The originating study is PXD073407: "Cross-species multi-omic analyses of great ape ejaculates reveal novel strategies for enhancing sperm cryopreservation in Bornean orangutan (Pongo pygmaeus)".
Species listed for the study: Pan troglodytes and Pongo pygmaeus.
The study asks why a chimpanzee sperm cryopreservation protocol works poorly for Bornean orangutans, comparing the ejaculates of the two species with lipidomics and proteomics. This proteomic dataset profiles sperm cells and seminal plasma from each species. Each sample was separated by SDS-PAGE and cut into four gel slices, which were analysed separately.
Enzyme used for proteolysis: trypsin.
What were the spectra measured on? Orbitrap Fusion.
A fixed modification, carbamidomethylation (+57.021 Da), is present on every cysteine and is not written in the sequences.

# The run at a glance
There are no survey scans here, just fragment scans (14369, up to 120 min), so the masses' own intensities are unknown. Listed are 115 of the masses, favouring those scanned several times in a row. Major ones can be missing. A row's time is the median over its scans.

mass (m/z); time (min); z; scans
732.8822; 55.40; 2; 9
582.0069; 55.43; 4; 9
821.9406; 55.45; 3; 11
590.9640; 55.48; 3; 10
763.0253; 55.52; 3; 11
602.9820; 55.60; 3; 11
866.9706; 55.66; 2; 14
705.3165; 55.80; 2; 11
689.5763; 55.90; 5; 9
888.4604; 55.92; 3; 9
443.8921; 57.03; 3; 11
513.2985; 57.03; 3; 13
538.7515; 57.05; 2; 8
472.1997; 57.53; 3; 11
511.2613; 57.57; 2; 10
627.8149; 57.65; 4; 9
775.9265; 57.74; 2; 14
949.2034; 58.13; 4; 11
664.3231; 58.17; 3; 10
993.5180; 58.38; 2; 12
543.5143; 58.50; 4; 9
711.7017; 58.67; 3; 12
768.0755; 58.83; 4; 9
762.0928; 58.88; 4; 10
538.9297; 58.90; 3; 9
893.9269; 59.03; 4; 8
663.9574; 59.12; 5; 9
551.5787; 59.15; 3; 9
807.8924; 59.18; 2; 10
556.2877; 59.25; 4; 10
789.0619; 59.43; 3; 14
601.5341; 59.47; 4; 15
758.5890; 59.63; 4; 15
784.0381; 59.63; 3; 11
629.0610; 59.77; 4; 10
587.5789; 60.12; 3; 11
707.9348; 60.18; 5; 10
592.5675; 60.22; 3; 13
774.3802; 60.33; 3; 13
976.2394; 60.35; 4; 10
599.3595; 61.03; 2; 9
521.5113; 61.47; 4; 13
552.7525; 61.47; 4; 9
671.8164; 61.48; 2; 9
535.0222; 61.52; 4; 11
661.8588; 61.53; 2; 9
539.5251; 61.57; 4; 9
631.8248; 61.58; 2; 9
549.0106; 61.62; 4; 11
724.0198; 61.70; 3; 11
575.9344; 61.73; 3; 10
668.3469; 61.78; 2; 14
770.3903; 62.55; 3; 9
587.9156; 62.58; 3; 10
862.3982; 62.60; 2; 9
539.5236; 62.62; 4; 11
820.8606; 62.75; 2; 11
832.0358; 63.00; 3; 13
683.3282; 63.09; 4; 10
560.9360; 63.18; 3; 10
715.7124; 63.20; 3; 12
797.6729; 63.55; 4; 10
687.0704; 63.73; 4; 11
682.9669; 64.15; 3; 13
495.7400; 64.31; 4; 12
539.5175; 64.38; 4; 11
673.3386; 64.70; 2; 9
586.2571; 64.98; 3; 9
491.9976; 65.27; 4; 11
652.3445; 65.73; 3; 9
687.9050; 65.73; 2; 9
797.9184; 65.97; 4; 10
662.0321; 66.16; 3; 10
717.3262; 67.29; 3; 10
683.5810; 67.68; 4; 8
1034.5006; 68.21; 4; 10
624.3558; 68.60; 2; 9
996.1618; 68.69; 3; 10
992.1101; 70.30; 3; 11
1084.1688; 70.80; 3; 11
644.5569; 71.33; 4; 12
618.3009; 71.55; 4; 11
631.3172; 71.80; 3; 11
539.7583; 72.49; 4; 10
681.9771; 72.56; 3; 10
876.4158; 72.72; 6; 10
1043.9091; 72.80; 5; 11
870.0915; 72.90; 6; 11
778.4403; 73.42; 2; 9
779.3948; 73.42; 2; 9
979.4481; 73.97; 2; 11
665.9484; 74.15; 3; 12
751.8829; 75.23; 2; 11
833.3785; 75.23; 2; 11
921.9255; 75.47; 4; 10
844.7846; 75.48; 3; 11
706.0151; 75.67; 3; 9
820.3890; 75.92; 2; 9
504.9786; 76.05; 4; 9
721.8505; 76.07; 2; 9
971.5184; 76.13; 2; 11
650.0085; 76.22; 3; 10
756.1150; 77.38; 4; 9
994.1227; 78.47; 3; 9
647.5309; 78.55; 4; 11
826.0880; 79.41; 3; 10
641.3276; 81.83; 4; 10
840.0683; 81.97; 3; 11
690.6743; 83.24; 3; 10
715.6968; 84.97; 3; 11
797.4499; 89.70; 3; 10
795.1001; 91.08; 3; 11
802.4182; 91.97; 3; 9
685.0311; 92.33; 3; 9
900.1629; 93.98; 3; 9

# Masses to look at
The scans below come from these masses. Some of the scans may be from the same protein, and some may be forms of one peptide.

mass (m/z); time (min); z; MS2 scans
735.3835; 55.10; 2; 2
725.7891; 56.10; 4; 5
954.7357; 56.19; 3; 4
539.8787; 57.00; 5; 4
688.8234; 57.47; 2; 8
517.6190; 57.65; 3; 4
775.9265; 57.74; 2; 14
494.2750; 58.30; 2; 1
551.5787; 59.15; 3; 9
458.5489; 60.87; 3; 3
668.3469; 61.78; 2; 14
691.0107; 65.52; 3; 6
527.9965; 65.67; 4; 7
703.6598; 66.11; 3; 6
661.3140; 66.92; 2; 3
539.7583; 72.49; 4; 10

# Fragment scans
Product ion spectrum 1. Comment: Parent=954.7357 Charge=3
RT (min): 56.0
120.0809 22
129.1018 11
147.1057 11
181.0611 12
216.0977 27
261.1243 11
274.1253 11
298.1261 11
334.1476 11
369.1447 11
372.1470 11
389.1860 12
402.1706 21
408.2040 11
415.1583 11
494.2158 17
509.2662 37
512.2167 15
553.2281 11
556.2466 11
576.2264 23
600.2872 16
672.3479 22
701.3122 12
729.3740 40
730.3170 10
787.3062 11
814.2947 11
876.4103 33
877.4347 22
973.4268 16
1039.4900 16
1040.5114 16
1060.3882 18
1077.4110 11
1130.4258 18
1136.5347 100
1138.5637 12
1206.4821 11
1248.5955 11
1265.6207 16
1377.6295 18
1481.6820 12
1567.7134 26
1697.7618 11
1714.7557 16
Rank 1: LCAGTGENNCAFSSQEPYFGYSGAFK (probable)
Peak annotations: 1136.5347 (y10); 509.2662 (y5); 876.4103 (y8); 216.0977 (internal-SQ); 1567.7134 (y14); 120.0809 (imm. F); 672.3479 (y6); 1060.3882 (b10-17); 1130.4258 (b11-18); 1039.4900 (y9); 973.4268 (y17^2); 1714.7557 (y15); 1697.7618 (y15-17); 129.1018 (y1-18); 261.1243 (internal-PY); 274.1253 (b2); 415.1583 (internal-GENN); 1077.4110 (b10)

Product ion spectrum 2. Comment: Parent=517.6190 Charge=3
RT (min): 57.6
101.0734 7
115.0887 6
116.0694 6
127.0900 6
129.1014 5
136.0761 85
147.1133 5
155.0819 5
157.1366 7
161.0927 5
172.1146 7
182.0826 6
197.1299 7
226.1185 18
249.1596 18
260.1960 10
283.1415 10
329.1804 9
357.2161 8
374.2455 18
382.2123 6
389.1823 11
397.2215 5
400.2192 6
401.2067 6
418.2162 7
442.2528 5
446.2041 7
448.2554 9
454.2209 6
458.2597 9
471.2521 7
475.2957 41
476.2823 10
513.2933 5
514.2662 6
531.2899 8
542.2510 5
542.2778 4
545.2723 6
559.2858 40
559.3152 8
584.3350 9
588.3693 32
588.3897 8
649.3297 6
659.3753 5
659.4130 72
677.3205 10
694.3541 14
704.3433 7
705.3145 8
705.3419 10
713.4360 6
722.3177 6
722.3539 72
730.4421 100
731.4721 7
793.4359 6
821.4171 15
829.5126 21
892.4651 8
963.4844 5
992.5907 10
Rank 1: YLGPQYVAAITNLK (confident)
Peak annotations: 730.4421 (y7); 136.0761 (imm. Y); 722.3539 (b6); 659.4130 (y6); 475.2957 (y4); 559.2858 (b5); 588.3693 (y5); 829.5126 (y8); 374.2455 (y3); 226.1185 (internal-PQ); 249.1596 (a2); 821.4171 (b7); 694.3541 (a6); 389.1823 (internal-PQY); 283.1415 (internal-GPQ); 992.5907 (y9); 260.1960 (y2); 329.1804 (internal-ITN); 458.2597 (y4-17); 892.4651 (b8); 357.2161 (y3-17); 531.2899 (a5); 705.3145 (b6-17); 446.2041 (internal-GPQY); 704.3433 (b6-18); 400.2192 (internal-AITN); 147.1133 (y1); 129.1014 (y1-18); 155.0819 (internal-GP); 542.2510 (b5-17); 963.4844 (b9)

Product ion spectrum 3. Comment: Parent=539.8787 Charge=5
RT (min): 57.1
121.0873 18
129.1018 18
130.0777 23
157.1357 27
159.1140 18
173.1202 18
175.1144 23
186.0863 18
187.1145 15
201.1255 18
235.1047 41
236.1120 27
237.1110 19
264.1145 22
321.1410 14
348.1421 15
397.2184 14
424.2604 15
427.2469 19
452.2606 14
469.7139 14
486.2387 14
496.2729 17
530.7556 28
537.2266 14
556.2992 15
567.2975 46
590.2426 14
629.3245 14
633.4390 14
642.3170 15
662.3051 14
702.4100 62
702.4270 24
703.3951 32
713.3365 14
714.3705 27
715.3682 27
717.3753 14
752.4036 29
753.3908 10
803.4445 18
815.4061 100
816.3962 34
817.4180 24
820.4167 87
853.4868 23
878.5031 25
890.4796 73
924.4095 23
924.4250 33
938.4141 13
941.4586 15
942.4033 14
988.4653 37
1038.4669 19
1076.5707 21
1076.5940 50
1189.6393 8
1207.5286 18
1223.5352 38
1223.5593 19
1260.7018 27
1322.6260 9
Rank 1: GGANPGFHEAIGDVLALSVSTPAHLHK (probable)
Peak annotations: 890.4796 (y8); 702.4100 (y6); 1076.5940 (y10); 1223.5352 (b13); 1260.7018 (y12); 129.1018 (y1-18); 186.0863 (b3); 803.4445 (y7); 556.2992 (internal-PAHLH); 469.7139 (b10^2); 938.4141 (b10); 1322.6260 (b14); 1189.6393 (y23-18^2)

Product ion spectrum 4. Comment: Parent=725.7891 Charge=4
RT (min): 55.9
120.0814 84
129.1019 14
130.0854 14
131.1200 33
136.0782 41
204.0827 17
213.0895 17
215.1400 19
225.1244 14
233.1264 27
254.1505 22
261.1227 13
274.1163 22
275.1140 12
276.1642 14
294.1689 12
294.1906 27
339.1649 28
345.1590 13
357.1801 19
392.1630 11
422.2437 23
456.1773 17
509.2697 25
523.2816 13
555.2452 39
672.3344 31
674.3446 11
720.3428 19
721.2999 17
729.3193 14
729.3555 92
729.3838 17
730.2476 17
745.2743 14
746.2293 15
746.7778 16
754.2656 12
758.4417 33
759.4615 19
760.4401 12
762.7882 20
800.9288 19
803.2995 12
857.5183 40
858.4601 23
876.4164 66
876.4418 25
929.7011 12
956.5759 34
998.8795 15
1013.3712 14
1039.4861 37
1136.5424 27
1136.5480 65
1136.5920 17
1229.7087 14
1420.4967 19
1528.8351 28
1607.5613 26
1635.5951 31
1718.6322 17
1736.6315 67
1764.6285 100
Rank 1: LCAGTGENNCAFSSQEPYFGYSGAFK with a calcium ion in place of two protons (+37.947 Da) (unlocalised) (possible)
Peak annotations: 1764.6285 (b16); 729.3555 (y7); 120.0814 (imm. F); 1736.6315 (a16); 876.4164 (y8); 136.0782 (imm. Y); 1039.4861 (y9); 672.3344 (y6); 1635.5951 (b15); 1136.5424 (y10); 509.2697 (y5); 422.2437 (y4); 1420.4967 (b13); 721.2999 (p-18^4); 129.1019 (y1-18); 130.0854 (y1-17); 345.1590 (b3)

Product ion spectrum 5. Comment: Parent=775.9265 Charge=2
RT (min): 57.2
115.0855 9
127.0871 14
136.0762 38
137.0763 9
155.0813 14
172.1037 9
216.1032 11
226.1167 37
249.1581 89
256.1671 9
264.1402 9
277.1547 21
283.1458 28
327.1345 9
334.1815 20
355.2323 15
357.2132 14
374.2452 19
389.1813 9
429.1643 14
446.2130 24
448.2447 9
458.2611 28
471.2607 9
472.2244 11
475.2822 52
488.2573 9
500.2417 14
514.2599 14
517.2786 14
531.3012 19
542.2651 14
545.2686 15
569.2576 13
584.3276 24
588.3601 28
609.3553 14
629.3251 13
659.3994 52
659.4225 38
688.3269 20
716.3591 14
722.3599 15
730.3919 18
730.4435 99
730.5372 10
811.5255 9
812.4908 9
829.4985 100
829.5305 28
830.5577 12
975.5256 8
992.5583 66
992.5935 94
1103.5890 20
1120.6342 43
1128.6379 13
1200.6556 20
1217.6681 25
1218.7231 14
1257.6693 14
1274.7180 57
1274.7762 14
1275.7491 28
The same neutral mass as scan 2, in a different charge state and at about the same time. Shared peaks include that scan's b6, y3, y5, y6, y7, y8 and y9.
Rank 1: YLGPQYVAAITNLK (confident)
Peak annotations: 829.4985 (y8); 730.4435 (y7); 992.5935 (y9); 249.1581 (a2); 1274.7180 (y12); 475.2822 (y4); 659.3994 (y6); 1120.6342 (y10); 136.0762 (imm. Y); 226.1167 (internal-PQ); 458.2611 (y4-17); 588.3601 (y5); 1217.6681 (y11); 277.1547 (b2); 1103.5890 (y10-17); 334.1815 (b3); 1200.6556 (y11-17); 374.2452 (y3); 722.3599 (b6); 355.2323 (internal-VAAI); 127.0871 (internal-GP-28); 155.0813 (internal-GP); 357.2132 (y3-17); 542.2651 (b5-17); 609.3553 (y11^2); 1257.6693 (y12-17); 256.1671 (internal-AAI); 389.1813 (internal-PQY); 812.4908 (y8-17)

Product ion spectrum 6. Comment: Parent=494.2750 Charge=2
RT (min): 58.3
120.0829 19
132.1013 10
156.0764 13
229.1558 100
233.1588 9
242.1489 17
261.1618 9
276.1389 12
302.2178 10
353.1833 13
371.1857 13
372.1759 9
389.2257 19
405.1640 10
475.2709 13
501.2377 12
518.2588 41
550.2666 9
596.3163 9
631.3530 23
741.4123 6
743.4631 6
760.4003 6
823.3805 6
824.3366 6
Rank 1: LFQELQPL (confident)
Peak annotations: 229.1558 (y2); 518.2588 (b4); 631.3530 (b5); 389.2257 (b3); 120.0829 (imm. F); 501.2377 (b4-17); 132.1013 (y1); 261.1618 (b2); 741.4123 (b6-18)

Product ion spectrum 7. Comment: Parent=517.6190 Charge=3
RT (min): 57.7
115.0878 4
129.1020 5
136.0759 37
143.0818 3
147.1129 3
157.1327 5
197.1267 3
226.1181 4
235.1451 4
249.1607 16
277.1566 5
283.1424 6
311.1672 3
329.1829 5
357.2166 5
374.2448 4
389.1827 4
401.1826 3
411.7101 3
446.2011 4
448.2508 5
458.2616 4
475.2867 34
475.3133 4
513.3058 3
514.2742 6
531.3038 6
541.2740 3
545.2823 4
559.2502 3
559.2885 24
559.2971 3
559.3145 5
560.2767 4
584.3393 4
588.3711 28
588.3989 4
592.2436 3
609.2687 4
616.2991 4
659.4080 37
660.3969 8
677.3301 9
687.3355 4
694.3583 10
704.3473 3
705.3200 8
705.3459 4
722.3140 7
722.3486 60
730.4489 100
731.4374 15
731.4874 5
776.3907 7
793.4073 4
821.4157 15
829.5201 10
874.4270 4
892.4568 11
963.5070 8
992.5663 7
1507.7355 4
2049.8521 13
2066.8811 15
Same precursor as scan 2 and at about the same time. The peaks in common include that scan's b8, y1, y3, y4, y5, y6, y7 and y8.
Rank 1: YLGPQYVAAITNLK (confident)
Peak annotations: 730.4489 (y7); 722.3486 (b6); 136.0759 (imm. Y); 659.4080 (y6); 475.2867 (y4); 588.3711 (y5); 559.2885 (b5); 249.1607 (a2); 821.4157 (b7); 892.4568 (b8); 829.5201 (y8); 694.3583 (a6); 705.3200 (b6-17); 963.5070 (b9); 992.5663 (y9); 283.1424 (internal-GPQ); 129.1020 (y1-18); 277.1566 (b2); 329.1829 (internal-ITN); 357.2166 (y3-17); 446.2011 (internal-GPQY); 458.2616 (y4-17); 226.1181 (internal-PQ); 374.2448 (y3); 115.0878 (internal-AA-28); 389.1827 (internal-PQY); 143.0818 (internal-AA); 541.2740 (b5-18); 704.3473 (b6-18); 147.1129 (y1)

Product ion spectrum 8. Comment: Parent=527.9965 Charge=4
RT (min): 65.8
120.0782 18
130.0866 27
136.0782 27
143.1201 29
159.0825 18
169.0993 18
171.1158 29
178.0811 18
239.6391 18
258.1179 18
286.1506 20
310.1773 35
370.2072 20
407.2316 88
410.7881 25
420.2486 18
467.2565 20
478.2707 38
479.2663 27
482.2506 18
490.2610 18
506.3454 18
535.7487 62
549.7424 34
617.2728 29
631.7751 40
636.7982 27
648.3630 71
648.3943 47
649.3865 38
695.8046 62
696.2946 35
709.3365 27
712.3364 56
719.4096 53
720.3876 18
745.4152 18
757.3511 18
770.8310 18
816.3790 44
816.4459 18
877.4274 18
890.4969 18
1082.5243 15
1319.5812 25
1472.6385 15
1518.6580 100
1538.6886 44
Rank 1: ADAVTLDGGFIYEAGLAPYK with a calcium ion in place of two protons (+37.947 Da); the site is not settled (possible)
Peak annotations: 1518.6580 (b15); 407.2316 (y3); 648.3630 (y6); 712.3364 (y13^2); 719.4096 (y7); 1538.6886 (y14); 478.2707 (y4); 310.1773 (y2); 130.0866 (y1-17); 136.0782 (imm. Y); 239.6391 (y4^2); 120.0782 (imm. F)

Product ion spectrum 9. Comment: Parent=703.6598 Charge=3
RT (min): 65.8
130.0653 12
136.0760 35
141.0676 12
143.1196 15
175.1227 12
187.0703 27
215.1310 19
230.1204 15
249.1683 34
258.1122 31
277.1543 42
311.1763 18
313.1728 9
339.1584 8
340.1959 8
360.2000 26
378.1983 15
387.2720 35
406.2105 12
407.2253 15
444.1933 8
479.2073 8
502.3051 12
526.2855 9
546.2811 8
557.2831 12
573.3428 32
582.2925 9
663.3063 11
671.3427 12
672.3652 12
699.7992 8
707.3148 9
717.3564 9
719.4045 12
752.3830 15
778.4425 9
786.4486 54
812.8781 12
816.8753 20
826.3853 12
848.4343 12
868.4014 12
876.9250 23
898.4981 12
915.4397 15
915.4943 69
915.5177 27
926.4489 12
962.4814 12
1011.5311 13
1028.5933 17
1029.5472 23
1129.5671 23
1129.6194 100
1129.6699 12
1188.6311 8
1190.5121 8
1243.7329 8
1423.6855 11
Rank 1: ADAVTLDGGFIYEAGLAPYK with a calcium ion in place of two protons (+37.947 Da); the site is not settled (possible)
Peak annotations: 136.0760 (imm. Y); 258.1122 (b3); 187.0703 (b2); 876.9250 (y16^2); 407.2253 (y3); 1011.5311 (y9); 926.4489 (y17^2); 719.4045 (y7); 826.3853 (y15^2); 848.4343 (y8); 868.4014 (y16-17^2)

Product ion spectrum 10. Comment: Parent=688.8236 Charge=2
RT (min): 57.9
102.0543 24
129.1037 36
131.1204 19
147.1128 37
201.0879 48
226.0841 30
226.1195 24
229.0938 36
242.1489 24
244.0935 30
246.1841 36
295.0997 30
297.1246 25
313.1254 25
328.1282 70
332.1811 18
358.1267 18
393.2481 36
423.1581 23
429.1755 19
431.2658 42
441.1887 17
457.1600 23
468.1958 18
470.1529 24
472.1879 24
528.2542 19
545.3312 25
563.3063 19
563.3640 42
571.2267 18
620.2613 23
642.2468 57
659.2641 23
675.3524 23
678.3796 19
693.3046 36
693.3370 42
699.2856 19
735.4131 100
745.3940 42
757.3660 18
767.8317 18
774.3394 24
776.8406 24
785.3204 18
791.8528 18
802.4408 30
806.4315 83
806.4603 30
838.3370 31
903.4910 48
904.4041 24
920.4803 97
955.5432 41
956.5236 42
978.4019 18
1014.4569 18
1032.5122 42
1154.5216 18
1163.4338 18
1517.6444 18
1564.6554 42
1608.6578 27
Rank 1: no reliable match

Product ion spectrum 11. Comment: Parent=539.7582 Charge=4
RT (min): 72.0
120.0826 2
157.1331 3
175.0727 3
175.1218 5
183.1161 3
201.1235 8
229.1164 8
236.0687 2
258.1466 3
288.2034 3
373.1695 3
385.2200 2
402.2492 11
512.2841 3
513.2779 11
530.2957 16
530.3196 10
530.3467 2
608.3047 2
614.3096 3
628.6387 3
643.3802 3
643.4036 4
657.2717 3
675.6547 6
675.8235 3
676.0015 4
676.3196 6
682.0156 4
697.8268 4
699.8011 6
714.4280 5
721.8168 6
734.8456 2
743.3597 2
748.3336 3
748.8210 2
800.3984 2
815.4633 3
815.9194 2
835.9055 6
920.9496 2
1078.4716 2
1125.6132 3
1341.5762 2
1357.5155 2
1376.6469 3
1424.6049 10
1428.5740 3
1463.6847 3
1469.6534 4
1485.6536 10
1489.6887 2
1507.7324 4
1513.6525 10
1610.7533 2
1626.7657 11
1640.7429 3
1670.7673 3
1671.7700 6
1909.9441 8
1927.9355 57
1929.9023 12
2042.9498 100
Rank 1: unidentified

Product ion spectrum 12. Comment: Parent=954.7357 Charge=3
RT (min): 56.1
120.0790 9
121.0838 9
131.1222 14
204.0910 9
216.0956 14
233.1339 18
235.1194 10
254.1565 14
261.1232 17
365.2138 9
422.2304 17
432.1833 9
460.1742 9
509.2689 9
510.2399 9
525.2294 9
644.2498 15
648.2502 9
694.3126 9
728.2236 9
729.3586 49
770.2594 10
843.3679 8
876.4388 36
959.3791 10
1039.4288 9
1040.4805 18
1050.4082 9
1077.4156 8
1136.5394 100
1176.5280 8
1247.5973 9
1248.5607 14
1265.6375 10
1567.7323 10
The same precursor as scan 1 and at about the same time. The peaks in common include scan 1's b10, y5, y10 and y14.
Rank 1: LCAGTGENNCAFSSQEPYFGYSGAFK (probable)
Peak annotations: 1136.5394 (y10); 729.3586 (y7); 876.4388 (y8); 261.1232 (internal-PY); 1248.5607 (y11-17); 1567.7323 (y14); 509.2689 (y5); 120.0790 (imm. F); 365.2138 (y3); 1247.5973 (y11-18); 1077.4156 (b10)

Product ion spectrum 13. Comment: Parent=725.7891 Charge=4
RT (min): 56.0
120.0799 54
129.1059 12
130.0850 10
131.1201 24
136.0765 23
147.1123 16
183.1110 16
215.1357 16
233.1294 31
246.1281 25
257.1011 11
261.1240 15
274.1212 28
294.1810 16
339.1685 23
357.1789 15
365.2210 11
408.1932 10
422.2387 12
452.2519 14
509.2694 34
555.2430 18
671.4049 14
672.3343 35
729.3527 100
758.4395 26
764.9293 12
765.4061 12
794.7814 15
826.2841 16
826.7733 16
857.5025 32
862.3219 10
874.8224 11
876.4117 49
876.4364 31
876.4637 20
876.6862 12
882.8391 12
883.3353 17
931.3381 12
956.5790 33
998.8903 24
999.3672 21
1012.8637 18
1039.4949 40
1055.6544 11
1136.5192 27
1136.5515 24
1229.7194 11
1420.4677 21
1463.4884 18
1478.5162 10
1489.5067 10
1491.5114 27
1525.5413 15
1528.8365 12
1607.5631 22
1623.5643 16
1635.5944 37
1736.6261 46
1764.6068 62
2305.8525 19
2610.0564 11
Rank 1: unassigned

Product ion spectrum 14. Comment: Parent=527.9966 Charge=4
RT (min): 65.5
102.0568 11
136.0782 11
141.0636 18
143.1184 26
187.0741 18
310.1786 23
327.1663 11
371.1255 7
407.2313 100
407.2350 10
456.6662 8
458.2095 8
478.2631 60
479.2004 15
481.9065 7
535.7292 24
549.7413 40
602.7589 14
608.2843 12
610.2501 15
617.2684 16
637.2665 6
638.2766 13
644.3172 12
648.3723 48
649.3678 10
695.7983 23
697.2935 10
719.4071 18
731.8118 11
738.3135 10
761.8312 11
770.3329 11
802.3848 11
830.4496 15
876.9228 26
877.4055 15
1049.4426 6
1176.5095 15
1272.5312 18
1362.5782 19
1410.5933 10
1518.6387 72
Rank 1: ADAVTLDGGFIYEAGLAPYK + a calcium ion in place of two protons (+37.947 Da) (site open) (possible)
Peak annotations: 407.2313 (y3); 1518.6387 (b15); 478.2631 (y4); 648.3723 (y6); 876.9228 (y16^2); 310.1786 (y2); 187.0741 (b2); 719.4071 (y7); 136.0782 (imm. Y); 1049.4426 (y9)

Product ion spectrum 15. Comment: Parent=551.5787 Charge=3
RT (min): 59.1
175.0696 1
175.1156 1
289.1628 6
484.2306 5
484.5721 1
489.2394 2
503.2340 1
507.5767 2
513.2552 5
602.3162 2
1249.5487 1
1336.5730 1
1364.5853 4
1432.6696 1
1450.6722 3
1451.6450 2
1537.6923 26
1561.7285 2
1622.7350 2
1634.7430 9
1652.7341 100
Rank 1: no peptide assigned

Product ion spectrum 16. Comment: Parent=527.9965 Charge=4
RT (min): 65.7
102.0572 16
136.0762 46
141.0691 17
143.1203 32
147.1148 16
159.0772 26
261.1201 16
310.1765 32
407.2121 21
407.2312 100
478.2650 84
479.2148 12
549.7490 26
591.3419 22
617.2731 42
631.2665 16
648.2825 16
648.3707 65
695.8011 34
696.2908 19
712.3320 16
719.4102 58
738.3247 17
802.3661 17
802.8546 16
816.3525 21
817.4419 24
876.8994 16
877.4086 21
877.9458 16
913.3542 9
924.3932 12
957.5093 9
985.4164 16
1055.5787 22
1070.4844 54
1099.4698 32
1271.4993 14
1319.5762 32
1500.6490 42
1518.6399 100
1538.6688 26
Rank 1: ADAVTLDGGFIYEAGLAPYK + a calcium ion in place of two protons (+37.947 Da) (site open) (possible)
Peak annotations: 407.2312 (y3); 1518.6399 (b15); 478.2650 (y4); 648.3707 (y6); 719.4102 (y7); 136.0762 (imm. Y); 1500.6490 (b15-18); 310.1765 (y2); 1538.6688 (y14); 159.0772 (a2); 591.3419 (y5); 877.4086 (y16^2 isotope); 147.1148 (y1); 876.8994 (y16^2)

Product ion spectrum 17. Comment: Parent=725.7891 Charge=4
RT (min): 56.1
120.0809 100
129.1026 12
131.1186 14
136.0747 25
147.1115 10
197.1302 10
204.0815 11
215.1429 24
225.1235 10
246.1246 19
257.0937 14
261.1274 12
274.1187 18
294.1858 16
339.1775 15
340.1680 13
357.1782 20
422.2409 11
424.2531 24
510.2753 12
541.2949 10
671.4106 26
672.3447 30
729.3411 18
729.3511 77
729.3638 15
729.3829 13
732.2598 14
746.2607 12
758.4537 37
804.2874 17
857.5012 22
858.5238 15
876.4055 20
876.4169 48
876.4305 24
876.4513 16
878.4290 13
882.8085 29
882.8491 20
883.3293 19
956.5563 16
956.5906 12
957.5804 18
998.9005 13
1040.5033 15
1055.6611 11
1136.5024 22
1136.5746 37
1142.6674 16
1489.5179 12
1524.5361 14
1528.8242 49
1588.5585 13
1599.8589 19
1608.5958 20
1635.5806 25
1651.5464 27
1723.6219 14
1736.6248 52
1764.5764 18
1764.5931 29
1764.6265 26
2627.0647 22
Rank 1: LCAGTGENNCAFSSQEPYFGYSGAFK and a potassium ion in place of a proton (+37.956 Da), position not fixed by the fragments (possible)
Peak annotations: 120.0809 (imm. F); 729.3511 (y7); 672.3447 (y6); 1764.6265 (b16); 1635.5806 (b15); 136.0747 (imm. Y); 876.4305 (y8); 2627.0647 (y24); 246.1246 (a2); 274.1187 (b2); 294.1858 (y2); 1489.5179 (b14-18); 129.1026 (y1-18); 422.2409 (y4); 147.1115 (y1)

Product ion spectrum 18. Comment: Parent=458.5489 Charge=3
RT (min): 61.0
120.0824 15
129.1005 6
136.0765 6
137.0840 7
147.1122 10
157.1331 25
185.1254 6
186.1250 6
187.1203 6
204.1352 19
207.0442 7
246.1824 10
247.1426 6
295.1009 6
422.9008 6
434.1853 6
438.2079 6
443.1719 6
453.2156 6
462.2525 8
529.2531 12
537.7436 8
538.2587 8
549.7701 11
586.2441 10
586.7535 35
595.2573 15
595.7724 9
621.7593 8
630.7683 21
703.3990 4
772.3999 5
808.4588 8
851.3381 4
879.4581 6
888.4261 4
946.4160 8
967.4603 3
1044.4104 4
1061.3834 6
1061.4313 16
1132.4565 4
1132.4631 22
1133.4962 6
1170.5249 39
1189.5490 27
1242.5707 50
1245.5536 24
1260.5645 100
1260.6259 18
Rank 1: not identified

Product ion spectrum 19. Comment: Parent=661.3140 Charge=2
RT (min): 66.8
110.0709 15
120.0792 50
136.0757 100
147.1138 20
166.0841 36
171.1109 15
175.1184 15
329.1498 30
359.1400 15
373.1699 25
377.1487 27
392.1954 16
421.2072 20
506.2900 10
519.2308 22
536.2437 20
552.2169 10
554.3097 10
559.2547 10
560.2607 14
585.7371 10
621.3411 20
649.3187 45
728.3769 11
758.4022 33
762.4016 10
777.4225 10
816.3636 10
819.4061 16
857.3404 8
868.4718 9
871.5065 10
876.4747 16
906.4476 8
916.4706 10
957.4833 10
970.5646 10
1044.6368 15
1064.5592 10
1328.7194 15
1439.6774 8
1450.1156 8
Rank 1: IDSGLYLGSSYF (confident)
Peak annotations: 136.0757 (imm. Y); 120.0792 (imm. F); 649.3187 (b6); 166.0841 (y1); 329.1498 (y2); 373.1699 (b4); 421.2072 (internal-SGLY); 762.4016 (b7); 906.4476 (b9)

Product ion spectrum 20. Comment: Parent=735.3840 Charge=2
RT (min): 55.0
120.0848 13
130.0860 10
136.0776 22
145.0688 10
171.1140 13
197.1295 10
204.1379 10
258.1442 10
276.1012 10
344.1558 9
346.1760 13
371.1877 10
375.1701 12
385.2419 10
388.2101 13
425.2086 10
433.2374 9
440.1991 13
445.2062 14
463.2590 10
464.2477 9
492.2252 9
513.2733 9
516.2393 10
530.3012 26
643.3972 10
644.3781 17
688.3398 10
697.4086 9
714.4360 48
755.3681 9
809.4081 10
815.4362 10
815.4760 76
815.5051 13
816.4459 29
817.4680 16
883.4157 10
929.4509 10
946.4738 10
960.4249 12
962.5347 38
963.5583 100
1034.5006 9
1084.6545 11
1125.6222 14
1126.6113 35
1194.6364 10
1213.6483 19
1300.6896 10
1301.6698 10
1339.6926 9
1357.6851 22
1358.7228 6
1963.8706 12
Rank 1: LGSSYFTAIQNLR (confident)
Peak annotations: 815.4760 (y7); 714.4360 (y6); 962.5347 (y8); 530.3012 (y4); 136.0776 (imm. Y); 1125.6222 (y9); 171.1140 (b2); 258.1442 (b3); 643.3972 (y5); 1194.6364 (y10-18); 513.2733 (y4-17); 697.4086 (y6-17); 1339.6926 (y12-17)

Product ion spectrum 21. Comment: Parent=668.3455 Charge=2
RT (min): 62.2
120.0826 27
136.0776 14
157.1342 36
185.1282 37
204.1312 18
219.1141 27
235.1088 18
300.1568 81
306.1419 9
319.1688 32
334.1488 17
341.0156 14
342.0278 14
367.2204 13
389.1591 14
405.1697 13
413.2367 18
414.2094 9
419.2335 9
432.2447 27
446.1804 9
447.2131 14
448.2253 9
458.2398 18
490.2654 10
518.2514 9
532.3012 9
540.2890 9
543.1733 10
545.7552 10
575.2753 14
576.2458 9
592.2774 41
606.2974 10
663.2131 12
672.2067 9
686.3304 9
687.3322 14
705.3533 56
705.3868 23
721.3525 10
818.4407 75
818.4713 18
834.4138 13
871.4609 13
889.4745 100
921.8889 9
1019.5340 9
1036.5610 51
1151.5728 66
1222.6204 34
Rank 1: LADFALLCLDGK (confident)
Peak annotations: 889.4745 (y8); 300.1568 (b3); 818.4407 (y7); 1151.5728 (y10); 705.3533 (y6); 1036.5610 (y9); 592.2774 (y5); 185.1282 (b2); 157.1342 (a2); 1222.6204 (y11); 120.0826 (imm. F); 432.2447 (y4); 219.1141 (internal-FA); 204.1312 (y2); 458.2398 (internal-ALLC); 871.4609 (y8-18); 490.2654 (a5); 518.2514 (b5); 1019.5340 (y9-17)

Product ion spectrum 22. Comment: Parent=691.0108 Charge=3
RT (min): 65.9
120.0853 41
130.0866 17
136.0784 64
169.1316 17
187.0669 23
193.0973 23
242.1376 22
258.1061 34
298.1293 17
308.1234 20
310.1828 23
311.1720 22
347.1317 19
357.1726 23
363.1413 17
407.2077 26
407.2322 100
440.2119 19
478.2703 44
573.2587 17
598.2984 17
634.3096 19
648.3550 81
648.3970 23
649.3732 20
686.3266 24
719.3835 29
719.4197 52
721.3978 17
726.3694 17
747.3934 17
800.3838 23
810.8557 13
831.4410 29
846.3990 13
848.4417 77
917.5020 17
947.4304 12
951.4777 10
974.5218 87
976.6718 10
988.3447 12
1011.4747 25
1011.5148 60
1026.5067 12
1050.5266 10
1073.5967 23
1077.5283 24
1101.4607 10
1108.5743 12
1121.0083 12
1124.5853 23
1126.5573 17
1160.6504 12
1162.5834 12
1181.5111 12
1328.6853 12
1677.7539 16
Rank 1: ADAVTLDGGFIYEAGLAPYK (confident)
Peak annotations: 407.2322 (y3); 648.3550 (y6); 848.4417 (y8); 136.0784 (imm. Y); 1011.5148 (y9); 719.4197 (y7); 478.2703 (y4); 258.1061 (b3); 831.4410 (y8-17); 686.3266 (b7); 800.3838 (b9); 187.0669 (b2); 357.1726 (b4); 1124.5853 (y10); 440.2119 (b5-18); 130.0866 (y1-17); 947.4304 (b10); 1328.6853 (y12)

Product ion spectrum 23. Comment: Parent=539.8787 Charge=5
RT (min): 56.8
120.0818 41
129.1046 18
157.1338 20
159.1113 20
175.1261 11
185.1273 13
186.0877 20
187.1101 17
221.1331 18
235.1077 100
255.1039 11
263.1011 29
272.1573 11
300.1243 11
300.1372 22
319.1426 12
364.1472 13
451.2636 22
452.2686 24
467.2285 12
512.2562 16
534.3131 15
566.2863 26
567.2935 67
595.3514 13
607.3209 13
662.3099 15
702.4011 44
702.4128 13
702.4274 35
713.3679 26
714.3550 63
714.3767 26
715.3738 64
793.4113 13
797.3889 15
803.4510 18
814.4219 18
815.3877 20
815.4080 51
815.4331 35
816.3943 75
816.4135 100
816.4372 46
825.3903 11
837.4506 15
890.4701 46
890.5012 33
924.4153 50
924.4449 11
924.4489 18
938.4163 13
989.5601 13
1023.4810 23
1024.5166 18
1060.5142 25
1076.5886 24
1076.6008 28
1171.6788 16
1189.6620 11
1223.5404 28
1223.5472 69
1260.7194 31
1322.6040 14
The same precursor as scan 3 and at about the same time. The peaks in common include that scan's b10, b13, b14, y6, y7, y8, y10 and y12.
Rank 1: GGANPGFHEAIGDVLALSVSTPAHLHK (confident)
Peak annotations: 1223.5472 (b13); 890.4701 (y8); 702.4011 (y6); 120.0818 (imm. F); 1260.7194 (y12); 1076.5886 (y10); 186.0877 (b3); 803.4510 (y7); 1171.6788 (y11-18); 837.4506 (y24^3); 534.3131 (y4); 1322.6040 (b14); 989.5601 (y9); 938.4163 (b10); 1189.6620 (y11); 300.1243 (b4)

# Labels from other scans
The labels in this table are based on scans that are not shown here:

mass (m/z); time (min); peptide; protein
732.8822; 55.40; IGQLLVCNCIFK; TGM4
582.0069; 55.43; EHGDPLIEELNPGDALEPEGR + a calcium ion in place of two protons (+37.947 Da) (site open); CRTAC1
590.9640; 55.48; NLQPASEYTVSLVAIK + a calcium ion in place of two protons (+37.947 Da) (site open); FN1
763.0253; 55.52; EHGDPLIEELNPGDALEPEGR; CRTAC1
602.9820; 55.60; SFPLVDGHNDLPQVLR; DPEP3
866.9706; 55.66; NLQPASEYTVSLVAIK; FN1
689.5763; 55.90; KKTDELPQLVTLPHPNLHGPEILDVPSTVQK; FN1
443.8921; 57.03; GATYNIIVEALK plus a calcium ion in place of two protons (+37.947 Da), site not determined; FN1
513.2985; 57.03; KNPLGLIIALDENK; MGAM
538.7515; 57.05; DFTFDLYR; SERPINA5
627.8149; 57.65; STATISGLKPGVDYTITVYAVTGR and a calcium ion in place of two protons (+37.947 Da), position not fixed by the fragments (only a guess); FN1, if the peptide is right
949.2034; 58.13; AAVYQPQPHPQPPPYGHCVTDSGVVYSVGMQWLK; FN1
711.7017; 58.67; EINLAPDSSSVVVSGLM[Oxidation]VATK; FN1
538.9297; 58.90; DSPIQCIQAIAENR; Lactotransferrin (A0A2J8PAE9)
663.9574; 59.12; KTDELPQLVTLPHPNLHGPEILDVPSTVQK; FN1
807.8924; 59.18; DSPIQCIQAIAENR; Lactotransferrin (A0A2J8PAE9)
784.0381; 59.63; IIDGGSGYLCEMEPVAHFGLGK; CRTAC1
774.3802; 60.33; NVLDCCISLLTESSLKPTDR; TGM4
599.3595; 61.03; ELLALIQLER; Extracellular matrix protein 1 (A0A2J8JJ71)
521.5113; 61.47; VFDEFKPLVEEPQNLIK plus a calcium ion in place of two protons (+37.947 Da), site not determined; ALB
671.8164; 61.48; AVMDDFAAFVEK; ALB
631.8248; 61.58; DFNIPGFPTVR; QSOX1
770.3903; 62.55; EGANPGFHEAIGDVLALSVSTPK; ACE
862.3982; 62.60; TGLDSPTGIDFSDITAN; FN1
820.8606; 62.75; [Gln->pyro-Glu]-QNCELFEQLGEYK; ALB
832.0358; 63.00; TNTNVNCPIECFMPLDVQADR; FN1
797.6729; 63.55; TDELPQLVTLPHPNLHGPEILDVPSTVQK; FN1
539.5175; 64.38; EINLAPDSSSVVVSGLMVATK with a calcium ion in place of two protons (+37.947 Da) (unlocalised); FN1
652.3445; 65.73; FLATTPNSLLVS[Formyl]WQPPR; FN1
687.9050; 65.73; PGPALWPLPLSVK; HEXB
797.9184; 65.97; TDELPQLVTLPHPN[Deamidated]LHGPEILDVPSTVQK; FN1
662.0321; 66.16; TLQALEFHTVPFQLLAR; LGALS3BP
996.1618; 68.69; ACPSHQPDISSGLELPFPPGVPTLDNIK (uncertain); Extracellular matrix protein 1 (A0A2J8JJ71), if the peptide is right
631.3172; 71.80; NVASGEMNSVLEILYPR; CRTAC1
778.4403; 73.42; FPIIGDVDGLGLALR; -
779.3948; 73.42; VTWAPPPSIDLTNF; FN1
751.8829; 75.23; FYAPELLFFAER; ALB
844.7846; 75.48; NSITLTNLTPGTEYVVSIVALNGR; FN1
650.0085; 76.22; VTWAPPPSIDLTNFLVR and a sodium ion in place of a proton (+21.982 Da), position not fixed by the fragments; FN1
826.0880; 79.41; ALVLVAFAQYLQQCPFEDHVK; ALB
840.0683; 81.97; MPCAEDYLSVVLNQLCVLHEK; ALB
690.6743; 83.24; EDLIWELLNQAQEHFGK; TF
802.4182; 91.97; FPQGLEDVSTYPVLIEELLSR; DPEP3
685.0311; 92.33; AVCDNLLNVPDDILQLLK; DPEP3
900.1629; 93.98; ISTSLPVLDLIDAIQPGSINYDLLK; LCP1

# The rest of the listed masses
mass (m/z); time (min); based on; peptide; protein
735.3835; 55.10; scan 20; LGSSYFTAIQNLR; Lactotransferrin (A0A2J8PAE9)
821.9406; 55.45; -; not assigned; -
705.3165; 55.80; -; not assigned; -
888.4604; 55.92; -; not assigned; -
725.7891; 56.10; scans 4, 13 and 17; LCAGTGENNCAFSSQEPYFGYSGAFK + a potassium ion in place of a proton (+37.956 Da) (site open) (only a guess); Lactotransferrin (A0A2J8PAE9), if the peptide is right
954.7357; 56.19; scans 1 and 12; LCAGTGENNCAFSSQEPYFGYSGAFK; Lactotransferrin (A0A2J8PAE9)
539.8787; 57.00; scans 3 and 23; GGANPGFHEAIGDVLALSVSTPAHLHK; ACE
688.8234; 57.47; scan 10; not assigned; -
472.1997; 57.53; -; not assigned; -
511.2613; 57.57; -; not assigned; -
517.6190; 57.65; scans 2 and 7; YLGPQYVAAITNLK; Lactotransferrin (A0A2J8PAE9)
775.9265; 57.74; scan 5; YLGPQYVAAITNLK; Lactotransferrin (A0A2J8PAE9)
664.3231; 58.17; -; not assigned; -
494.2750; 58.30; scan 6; LFQELQPL; ACE
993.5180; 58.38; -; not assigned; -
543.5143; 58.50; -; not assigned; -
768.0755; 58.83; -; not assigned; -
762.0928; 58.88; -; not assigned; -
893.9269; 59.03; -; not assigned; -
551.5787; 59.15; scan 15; not assigned; -
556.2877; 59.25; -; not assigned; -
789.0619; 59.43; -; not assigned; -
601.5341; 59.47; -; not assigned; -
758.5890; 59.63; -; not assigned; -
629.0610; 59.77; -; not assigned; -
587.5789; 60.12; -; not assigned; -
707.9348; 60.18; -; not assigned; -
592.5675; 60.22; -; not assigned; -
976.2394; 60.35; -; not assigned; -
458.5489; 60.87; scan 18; not assigned; -
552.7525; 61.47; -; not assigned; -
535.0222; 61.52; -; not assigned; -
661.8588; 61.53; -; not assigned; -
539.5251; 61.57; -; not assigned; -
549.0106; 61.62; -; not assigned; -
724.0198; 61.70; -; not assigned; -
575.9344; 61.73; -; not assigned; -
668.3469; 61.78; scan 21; LADFALLCLDGK; Lactotransferrin (A0A2J8PAE9)
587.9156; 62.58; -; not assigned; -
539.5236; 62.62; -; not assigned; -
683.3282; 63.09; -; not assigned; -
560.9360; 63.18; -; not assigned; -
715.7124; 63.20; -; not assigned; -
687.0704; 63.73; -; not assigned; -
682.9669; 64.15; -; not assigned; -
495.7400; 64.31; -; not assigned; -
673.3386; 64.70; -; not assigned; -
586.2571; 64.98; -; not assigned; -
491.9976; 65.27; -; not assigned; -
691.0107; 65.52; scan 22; ADAVTLDGGFIYEAGLAPYK; Lactotransferrin (A0A2J8PAE9)
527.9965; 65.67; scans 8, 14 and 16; ADAVTLDGGFIYEAGLAPYK plus a calcium ion in place of two protons (+37.947 Da), site not determined (only a guess); Lactotransferrin (A0A2J8PAE9), if the peptide is right
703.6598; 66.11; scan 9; ADAVTLDGGFIYEAGLAPYK, carrying a calcium ion in place of two protons (+37.947 Da) at an undetermined site (only a guess); Lactotransferrin (A0A2J8PAE9), if the peptide is right
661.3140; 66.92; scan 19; IDSGLYLGSSYF; Lactotransferrin (A0A2J8PAE9)
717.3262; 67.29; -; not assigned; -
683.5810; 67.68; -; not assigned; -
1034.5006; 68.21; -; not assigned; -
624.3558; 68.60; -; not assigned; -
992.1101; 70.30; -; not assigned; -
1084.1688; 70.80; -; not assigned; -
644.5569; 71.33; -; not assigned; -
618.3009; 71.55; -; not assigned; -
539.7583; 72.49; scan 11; not assigned; -
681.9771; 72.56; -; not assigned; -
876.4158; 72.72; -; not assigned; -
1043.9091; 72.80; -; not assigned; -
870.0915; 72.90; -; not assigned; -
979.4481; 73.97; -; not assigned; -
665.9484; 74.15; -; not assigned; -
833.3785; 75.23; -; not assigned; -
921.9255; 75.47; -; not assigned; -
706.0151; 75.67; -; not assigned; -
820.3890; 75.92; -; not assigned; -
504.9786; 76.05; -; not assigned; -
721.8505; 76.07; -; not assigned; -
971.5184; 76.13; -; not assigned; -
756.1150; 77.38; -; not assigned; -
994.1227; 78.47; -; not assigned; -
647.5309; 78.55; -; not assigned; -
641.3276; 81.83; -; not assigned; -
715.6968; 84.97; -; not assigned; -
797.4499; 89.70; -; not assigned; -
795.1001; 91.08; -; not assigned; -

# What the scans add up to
- Scans 1, 2, 5, 7, 12, 19, 20, 21 and 22: 6 peptides of Lactotransferrin (CK820_G0005229, A0A2J8PAE9). These scans cover residues 85-104, 203-228, 345-363, 599-610 and 693-706 of its 722 residues. Scans 4, 8, 9, 14, 16 and 17 may belong here too.
- Scans 3, 6 and 23: 2 peptides of Angiotensin-converting enzyme (ACE, Q9GLN7). These scans cover residues 408-434 and 839-846 of its 1304 residues.